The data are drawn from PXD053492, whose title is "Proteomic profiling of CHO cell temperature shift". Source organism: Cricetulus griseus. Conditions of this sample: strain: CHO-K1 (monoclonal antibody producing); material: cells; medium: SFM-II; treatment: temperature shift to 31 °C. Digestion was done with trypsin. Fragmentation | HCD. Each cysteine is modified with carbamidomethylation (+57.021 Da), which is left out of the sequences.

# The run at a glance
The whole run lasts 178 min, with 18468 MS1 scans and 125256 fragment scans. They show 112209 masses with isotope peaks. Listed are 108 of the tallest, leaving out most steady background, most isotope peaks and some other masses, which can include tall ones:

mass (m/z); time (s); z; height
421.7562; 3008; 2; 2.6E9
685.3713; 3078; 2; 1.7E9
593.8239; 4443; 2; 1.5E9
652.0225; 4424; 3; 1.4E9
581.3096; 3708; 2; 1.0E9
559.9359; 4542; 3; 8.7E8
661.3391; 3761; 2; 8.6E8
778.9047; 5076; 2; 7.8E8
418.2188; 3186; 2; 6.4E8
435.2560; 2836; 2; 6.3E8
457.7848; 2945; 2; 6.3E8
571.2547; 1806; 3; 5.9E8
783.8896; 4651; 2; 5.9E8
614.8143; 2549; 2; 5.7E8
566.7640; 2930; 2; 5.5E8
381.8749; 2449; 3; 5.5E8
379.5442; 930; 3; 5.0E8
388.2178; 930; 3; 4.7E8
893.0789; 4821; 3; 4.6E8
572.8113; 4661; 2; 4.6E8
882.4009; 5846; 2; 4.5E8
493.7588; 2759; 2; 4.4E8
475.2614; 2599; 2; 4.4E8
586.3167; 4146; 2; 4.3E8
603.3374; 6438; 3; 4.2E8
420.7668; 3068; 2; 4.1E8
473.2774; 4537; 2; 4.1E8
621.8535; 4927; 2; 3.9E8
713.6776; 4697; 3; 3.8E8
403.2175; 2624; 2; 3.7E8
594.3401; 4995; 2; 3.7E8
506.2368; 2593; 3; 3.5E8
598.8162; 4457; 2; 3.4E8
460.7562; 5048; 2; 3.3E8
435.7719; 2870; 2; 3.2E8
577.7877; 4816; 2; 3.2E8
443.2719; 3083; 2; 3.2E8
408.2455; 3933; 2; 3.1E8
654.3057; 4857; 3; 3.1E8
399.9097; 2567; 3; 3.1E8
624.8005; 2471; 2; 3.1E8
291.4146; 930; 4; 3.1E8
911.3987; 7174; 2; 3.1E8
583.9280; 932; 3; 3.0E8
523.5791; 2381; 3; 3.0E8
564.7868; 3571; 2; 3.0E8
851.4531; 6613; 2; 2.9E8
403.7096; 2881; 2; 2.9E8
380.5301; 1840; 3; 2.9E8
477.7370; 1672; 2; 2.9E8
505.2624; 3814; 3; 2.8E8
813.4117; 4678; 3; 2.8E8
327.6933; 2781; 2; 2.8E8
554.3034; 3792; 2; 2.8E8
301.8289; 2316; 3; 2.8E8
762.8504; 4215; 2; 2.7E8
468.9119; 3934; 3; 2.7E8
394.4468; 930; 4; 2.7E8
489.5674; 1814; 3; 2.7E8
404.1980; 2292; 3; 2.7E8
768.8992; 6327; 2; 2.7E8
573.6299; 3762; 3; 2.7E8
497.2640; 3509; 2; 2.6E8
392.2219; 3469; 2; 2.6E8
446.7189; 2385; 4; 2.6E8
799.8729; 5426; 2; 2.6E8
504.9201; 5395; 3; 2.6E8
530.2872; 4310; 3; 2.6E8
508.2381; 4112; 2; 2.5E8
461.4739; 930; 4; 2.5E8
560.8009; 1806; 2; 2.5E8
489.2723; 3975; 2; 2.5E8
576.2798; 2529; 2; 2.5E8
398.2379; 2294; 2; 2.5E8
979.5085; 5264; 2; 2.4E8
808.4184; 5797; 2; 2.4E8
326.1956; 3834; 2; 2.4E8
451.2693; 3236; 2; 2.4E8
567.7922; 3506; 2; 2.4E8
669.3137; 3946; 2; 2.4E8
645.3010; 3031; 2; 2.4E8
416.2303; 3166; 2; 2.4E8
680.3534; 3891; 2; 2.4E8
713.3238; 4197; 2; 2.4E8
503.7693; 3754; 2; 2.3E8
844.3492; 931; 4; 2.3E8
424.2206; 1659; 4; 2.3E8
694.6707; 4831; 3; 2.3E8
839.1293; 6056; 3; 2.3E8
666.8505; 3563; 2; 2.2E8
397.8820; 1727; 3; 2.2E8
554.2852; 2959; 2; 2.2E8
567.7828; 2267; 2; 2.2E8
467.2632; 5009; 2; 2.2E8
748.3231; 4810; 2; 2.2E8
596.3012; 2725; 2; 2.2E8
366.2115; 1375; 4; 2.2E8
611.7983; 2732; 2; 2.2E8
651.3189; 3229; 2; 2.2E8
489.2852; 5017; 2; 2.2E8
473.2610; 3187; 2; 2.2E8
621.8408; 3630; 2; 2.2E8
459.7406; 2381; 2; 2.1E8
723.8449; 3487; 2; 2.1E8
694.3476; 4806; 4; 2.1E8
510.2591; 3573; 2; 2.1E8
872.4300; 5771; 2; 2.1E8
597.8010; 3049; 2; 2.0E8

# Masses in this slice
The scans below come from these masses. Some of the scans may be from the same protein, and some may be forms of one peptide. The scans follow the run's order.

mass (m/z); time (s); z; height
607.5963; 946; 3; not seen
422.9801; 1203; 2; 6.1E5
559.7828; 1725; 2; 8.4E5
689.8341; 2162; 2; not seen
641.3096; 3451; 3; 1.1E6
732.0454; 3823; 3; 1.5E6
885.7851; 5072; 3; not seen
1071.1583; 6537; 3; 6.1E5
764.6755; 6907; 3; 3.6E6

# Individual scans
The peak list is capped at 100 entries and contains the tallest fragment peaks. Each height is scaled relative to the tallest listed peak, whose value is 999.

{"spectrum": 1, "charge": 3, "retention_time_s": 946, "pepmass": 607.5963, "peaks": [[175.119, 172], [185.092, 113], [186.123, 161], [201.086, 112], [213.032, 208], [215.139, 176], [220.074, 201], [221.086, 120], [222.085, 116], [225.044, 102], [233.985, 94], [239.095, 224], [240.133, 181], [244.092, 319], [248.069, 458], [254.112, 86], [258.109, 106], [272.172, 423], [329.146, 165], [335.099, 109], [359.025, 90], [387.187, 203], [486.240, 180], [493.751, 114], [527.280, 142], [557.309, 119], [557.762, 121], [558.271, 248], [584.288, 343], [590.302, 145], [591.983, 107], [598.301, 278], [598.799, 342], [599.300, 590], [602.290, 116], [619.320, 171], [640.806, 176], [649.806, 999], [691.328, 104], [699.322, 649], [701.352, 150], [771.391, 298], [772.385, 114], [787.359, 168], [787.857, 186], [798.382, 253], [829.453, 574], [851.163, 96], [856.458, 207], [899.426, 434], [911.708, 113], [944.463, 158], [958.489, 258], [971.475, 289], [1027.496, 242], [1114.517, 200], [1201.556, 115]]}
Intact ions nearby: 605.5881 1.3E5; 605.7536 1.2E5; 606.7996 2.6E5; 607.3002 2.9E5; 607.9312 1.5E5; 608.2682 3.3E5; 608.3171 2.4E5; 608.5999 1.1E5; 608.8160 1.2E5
Top candidate: SCSSTPSSGATVDSGQHR
Probability: 99%
Alternative assignments: n/a
Source protein: F-actin monooxygenase (Mical3, A0A9J7KAQ0)
Assigned peaks:
- 175.12: y1
- 220.07: a2
- 248.07: b2
- 329.15: int PSSG
- 335.10: b3
- 387.19: int ATVD
- 557.76: y11^2+
- 584.29: y5
- 640.81: y13-H2O^2+
- 649.81: y13^2+
- 691.33: y14-H2O^2+
- 699.32: y6
- 787.36: y16^2+
- 787.86: y16^2+ 13C
- 798.38: y7
- 899.43: y8
- 1027.50: y10
- 1114.52: y11
- 1201.56: y12

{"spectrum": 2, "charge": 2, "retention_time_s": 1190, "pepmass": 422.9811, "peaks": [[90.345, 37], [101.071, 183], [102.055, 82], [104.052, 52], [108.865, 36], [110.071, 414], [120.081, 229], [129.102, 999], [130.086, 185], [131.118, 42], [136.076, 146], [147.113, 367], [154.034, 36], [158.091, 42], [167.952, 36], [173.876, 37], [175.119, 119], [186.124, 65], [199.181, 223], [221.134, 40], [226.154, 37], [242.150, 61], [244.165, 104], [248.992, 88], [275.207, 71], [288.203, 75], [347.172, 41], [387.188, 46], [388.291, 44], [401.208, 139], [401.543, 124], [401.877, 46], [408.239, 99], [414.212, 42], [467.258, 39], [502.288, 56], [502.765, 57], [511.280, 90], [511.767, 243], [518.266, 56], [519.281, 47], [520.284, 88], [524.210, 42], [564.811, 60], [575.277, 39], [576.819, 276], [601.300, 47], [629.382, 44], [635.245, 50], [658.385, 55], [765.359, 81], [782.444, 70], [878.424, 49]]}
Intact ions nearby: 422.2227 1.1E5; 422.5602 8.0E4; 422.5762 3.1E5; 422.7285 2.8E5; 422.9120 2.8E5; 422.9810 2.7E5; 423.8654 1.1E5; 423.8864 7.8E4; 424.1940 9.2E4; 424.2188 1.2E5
Top candidate: no reliable match

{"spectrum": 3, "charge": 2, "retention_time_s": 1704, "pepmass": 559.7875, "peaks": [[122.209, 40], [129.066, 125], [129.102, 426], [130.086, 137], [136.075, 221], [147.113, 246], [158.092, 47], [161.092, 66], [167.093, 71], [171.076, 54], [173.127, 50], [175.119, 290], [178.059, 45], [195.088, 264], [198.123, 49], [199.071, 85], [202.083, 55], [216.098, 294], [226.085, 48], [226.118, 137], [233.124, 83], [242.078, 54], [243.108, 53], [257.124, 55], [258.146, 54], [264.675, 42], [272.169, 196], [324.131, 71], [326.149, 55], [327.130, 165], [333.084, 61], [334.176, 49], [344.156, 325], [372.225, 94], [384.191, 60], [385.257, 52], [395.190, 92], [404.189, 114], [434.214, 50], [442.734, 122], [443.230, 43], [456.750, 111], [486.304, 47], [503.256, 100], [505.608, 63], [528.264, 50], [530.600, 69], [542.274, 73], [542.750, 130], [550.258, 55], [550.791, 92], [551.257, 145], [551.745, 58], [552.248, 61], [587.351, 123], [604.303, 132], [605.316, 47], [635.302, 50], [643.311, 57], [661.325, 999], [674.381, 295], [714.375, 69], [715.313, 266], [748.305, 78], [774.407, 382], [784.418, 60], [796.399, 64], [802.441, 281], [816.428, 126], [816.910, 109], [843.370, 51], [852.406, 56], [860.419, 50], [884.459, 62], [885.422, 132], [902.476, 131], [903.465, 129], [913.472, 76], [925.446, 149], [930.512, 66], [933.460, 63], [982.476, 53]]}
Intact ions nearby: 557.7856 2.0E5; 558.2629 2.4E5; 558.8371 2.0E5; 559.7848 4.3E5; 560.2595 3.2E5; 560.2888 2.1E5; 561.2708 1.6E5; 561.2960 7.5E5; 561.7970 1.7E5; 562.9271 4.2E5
Top candidate: TSQQSTTLPR
Probability: 90%
Alternative assignments: n/a
Source protein: Condensin-2 complex subunit H2 (Ncaph2, G3I2W4)
Assigned peaks:
- 158.09: y1-NH3
- 161.09: a2
- 171.08: b2-H2O
- 175.12: y1
- 272.17: y2
- 385.26: y3
- 456.75: y8-H2O^2+
- 486.30: y4
- 550.79: precursor-H2O^2+
- 587.35: y5
- 674.38: y6
- 784.42: y7-H2O
- 802.44: y7
- 913.47: y8-NH3
- 930.51: y8
Likely interfering peptide: TNQIGTVNDR, 2+, precursor 559.28. Ions: b2 216.10, b3 344.16, y3 404.19, y4 503.26, y5 604.30, y6 661.33, b7 714.38, y7 774.41

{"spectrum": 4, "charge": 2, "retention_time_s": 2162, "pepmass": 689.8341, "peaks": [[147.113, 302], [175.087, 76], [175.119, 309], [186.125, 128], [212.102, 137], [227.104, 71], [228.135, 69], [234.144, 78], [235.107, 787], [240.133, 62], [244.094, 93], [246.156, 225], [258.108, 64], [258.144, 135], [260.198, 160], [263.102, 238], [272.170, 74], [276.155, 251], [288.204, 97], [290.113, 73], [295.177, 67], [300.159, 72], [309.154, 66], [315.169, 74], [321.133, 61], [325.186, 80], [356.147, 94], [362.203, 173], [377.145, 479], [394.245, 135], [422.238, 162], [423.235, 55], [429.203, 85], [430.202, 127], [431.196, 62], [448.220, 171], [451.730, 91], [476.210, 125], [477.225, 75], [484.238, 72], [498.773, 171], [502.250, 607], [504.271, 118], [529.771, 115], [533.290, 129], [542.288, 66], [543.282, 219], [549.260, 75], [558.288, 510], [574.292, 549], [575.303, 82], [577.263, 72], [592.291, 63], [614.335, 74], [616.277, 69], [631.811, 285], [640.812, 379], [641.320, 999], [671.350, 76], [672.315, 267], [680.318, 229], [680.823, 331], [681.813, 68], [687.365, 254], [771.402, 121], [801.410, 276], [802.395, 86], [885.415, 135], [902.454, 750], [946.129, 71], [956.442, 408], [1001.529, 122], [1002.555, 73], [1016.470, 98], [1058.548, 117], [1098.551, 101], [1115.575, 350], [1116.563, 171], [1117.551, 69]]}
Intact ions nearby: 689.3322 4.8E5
Top candidate: DFGGVTNGKPEEK with an M+1 precursor
Probability: 99%
Alternative assignments: n/a
Source protein: Complex I assembly factor ACAD9, mitochondrial (Acad9, A0A061IML4)
Assigned peaks:
- 147.11: y1
- 186.13: int GK
- 227.10: int PE
- 235.11: a2
- 258.14: y2-H2O
- 263.10: b2
- 276.16: y2
- 356.15: int PEE
- 377.15: b4
- 430.20: b9-NH3^2+
- 448.22: a5
- 451.73: y8^2+
- 476.21: b5
- 484.24: y4-H2O
- 502.25: y4
- 529.77: y10^2+
- 558.29: y11^2+
- 577.26: b6
- 616.28: b12^2+
- 631.81: y12^2+
- 680.82: precursor-NH3^2+
- 687.37: y6
- 801.41: y7
- 902.45: y8
- 956.44: b10-NH3
- 1001.53: y9
- 1058.55: y10
- 1098.55: y11-NH3
- 1115.58: y11

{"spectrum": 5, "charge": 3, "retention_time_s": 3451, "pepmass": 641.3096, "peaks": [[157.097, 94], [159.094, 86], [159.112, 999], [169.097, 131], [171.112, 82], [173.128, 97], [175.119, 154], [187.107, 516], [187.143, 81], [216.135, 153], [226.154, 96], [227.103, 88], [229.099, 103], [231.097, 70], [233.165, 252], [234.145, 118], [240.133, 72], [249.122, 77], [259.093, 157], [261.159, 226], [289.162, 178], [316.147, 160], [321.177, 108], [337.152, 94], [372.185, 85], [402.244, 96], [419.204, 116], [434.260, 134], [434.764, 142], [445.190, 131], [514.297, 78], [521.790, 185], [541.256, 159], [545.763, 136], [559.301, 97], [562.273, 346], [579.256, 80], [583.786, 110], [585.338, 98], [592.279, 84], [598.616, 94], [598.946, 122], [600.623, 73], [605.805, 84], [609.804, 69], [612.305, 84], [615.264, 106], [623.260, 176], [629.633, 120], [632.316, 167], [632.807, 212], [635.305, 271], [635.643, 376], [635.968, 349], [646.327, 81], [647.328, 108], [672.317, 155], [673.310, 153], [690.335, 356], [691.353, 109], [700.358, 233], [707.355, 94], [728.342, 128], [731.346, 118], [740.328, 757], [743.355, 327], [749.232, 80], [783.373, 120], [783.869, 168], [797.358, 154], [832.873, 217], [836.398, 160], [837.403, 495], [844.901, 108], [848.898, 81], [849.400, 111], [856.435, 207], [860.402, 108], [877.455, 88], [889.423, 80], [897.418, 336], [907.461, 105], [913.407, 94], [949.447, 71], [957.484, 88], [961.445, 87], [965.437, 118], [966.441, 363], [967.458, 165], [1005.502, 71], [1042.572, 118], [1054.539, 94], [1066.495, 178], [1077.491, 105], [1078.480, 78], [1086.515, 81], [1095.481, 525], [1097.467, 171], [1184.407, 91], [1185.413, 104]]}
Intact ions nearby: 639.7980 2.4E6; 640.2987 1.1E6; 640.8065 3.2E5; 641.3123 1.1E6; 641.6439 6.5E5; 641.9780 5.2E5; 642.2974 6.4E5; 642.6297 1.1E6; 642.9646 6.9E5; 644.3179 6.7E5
Top candidate: KPMWEALTEEKEESKS
Probability: 99%
Alternative assignments: n/a
Source protein: Small ribosomal subunit protein uS10m (Mrps10, G3HR54)
Assigned peaks:
- 159.09: immonium W
- 216.14: y2-H2O
- 226.15: b2
- 234.15: y2
- 321.18: y3
- 372.19: b6^2+
- 579.26: y5
- 598.62: y15^3+
- 598.95: y15^3+ 13C
- 615.26: int PMWEA
- 635.31: precursor-H2O^3+
- 635.64: precursor-NH3^3+
- 672.32: b5
- 690.34: y12^2+
- 707.36: y6
- 728.34: b12-NH3^2+
- 743.36: b6
- 783.37: y13^2+
- 783.87: y13^2+ 13C
- 836.40: y7
- 844.90: b14^2+
- 848.90: y14^2+
- 849.40: y14^2+ 13C
- 856.44: b7
- 897.42: y15^2+
- 957.48: b8
- 965.44: y8
- 1066.50: y9
- 1086.52: b9
Likely interfering peptide: SVEEFQCLNR, 2+, precursor 641.29. Ions: y1 175.12, b2 187.11, y2 289.16, y3 402.24, b4 445.19, y4 562.27, y6 837.40, y7 966.44

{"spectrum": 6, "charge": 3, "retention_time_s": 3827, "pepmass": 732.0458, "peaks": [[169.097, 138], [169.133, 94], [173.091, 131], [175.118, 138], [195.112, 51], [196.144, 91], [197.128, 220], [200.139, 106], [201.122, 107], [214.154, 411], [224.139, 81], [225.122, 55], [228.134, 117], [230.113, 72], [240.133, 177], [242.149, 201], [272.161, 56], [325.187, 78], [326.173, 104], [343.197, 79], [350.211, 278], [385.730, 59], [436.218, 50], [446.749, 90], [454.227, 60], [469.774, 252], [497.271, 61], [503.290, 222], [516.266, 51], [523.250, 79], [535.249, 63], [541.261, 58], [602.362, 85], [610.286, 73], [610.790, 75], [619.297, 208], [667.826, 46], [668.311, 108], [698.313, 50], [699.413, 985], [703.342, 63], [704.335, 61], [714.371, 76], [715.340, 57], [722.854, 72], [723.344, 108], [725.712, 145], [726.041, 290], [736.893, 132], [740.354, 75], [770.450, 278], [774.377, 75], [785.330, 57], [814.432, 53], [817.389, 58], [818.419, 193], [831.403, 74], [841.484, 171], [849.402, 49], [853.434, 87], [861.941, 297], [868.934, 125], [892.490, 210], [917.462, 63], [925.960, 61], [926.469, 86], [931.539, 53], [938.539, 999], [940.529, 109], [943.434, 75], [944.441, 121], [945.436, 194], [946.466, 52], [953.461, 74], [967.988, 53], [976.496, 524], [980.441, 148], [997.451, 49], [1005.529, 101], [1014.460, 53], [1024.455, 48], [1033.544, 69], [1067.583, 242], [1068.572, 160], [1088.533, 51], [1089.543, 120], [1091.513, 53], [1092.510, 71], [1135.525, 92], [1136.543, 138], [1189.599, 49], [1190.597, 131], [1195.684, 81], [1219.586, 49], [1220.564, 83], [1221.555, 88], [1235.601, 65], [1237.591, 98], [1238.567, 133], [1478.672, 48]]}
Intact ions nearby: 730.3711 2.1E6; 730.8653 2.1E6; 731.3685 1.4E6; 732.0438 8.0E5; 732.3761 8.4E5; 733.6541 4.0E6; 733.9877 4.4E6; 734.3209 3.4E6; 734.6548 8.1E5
Top candidate: DLTKPTITTSDEPDTLYKR
Probability: 90%
Alternative assignments: n/a
Source protein: Small ribosomal subunit protein uS10m (Mrps10, G3HR54)
Assigned peaks:
- 175.12: y1
- 201.12: a2
- 446.75: y7^2+
- 704.34: y12-H2O^2+
- 726.04: precursor-H2O^3+
- 868.93: y15^2+
- 892.49: y7
- 946.47: b17^2+
- 1136.54: y9

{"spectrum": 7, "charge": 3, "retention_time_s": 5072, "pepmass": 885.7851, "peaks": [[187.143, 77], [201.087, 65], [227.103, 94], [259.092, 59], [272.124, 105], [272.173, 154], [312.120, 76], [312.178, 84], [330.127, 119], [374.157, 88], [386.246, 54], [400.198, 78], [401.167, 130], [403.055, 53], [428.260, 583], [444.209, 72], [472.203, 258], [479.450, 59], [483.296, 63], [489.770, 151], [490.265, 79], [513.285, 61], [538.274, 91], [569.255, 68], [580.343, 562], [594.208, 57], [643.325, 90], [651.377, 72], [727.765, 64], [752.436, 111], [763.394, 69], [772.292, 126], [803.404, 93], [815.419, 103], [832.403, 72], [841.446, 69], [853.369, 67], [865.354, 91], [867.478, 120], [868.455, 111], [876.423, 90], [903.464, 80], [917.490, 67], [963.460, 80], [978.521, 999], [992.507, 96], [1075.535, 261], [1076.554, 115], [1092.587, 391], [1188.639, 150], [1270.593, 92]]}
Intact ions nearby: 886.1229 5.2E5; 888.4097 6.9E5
Top candidate: AAEEAPPPAEGLTSAATIPETAPPPAAK
Probability: 90%
Alternative assignments: n/a
Source protein: Protein CASC3 (Casc3, A0A8C2M6A6)
Assigned peaks:
- 201.09: int AE
- 227.10: int PE
- 259.09: int EE
- 272.12: b3
- 312.12: int AEE-H2O
- 330.13: int AEE
- 386.25: y4
- 401.17: b4
- 444.21: a5
- 472.20: b5
- 483.30: y5
- 489.77: y10^2+
- 569.26: b6
- 580.34: y6
- 651.38: y7
- 752.44: y8
- 963.46: b10
- 978.52: y10
- 1092.59: y23^2+

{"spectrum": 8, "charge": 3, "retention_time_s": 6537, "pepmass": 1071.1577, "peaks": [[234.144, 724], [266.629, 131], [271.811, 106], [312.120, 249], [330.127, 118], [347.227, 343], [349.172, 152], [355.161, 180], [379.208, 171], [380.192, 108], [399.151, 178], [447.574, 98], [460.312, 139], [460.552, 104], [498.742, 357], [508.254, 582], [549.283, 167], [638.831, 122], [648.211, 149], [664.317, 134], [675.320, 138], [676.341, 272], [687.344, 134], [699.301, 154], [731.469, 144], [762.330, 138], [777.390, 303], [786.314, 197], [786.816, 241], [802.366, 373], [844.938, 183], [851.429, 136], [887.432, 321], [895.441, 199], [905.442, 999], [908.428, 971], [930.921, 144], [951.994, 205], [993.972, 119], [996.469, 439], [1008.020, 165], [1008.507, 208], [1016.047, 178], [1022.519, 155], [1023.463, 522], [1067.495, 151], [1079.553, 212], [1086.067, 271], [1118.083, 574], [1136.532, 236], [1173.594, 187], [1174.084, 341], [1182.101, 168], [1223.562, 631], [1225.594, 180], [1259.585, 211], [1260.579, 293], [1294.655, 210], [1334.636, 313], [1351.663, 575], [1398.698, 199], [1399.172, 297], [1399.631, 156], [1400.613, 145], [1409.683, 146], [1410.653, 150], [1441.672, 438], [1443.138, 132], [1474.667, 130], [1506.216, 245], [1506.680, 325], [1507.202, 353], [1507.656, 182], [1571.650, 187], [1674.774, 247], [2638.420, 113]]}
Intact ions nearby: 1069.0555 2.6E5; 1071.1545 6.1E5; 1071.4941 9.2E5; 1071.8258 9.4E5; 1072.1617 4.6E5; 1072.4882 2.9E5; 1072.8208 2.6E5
Top candidate: HGALEPATQPQETQDAWQSLDPFDSLDSK
Probability: 99%
Alternative assignments: n/a
Source protein: Condensin-2 complex subunit H2 (Ncaph2, G3I2W4)
Assigned peaks:
- 234.14: y2
- 266.63: y5-NH3^2+
- 349.17: y3
- 355.16: int PQE
- 379.21: b4
- 380.19: b8-H2O^2+
- 508.25: b5
- 549.28: y5
- 664.32: y6
- 676.34: b7
- 777.39: b8
- 802.37: b15^2+
- 887.43: b9-H2O
- 905.44: b9
- 908.43: y8
- 930.92: b17^2+
- 1023.46: y9
- 1136.53: y10
- 1223.56: y11
- 1259.59: b12
- 1260.58: b12 13C
- 1334.64: y12-NH3
- 1351.66: y12
- 1674.77: b16

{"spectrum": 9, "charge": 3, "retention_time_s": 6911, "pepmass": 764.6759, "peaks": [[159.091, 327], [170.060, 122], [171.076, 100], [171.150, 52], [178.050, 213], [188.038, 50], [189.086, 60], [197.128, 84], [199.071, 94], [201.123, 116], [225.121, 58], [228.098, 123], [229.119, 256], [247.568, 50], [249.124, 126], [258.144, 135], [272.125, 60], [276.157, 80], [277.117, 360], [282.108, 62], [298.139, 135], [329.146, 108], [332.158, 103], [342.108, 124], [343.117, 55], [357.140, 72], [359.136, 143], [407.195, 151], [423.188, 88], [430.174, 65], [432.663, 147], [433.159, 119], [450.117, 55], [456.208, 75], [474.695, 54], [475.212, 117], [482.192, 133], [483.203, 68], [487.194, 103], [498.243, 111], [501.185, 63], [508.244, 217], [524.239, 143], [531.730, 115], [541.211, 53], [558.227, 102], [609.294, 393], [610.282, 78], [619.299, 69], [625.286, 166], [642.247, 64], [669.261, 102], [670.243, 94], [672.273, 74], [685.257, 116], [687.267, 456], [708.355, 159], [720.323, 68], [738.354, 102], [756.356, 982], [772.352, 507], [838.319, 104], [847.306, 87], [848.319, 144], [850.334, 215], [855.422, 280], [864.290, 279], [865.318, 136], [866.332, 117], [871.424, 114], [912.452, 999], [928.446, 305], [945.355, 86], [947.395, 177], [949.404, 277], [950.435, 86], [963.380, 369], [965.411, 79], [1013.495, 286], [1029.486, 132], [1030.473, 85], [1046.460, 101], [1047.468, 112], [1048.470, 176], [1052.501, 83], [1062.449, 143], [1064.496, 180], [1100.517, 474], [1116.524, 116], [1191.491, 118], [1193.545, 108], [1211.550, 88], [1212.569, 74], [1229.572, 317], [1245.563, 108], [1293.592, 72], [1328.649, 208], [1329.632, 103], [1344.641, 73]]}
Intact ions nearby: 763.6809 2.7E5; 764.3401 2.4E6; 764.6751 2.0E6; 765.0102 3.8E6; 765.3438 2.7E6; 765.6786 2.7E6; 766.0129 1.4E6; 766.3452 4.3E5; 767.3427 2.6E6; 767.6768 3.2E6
Top candidate: unassigned

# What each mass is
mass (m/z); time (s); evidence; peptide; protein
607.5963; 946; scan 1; SCSSTPSSGATVDSGQHR; Mical3
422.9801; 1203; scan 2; unknown; -
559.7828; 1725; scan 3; TSQQSTTLPR; Ncaph2
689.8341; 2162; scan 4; DFGGVTNGKPEEK with an M+1 precursor; Acad9
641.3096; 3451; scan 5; KPMWEALTEEKEESKS; Mrps10
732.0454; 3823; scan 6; DLTKPTITTSDEPDTLYKR; Mrps10
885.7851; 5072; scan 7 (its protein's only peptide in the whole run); AAEEAPPPAEGLTSAATIPETAPPPAAK; Casc3 (rests on one peptide)
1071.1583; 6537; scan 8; HGALEPATQPQETQDAWQSLDPFDSLDSK; Ncaph2
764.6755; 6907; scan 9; unknown; -

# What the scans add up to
- Scans 3 and 8: 2 peptides of Condensin-2 complex subunit H2 (Ncaph2, G3I2W4). These scans cover residues 277-286 and 294-322 of its 607 residues.
- Scans 5 and 6: 2 peptides of Small ribosomal subunit protein uS10m (Mrps10, G3HR54). These scans cover residues 57-75 and 186-201 of its 201 residues.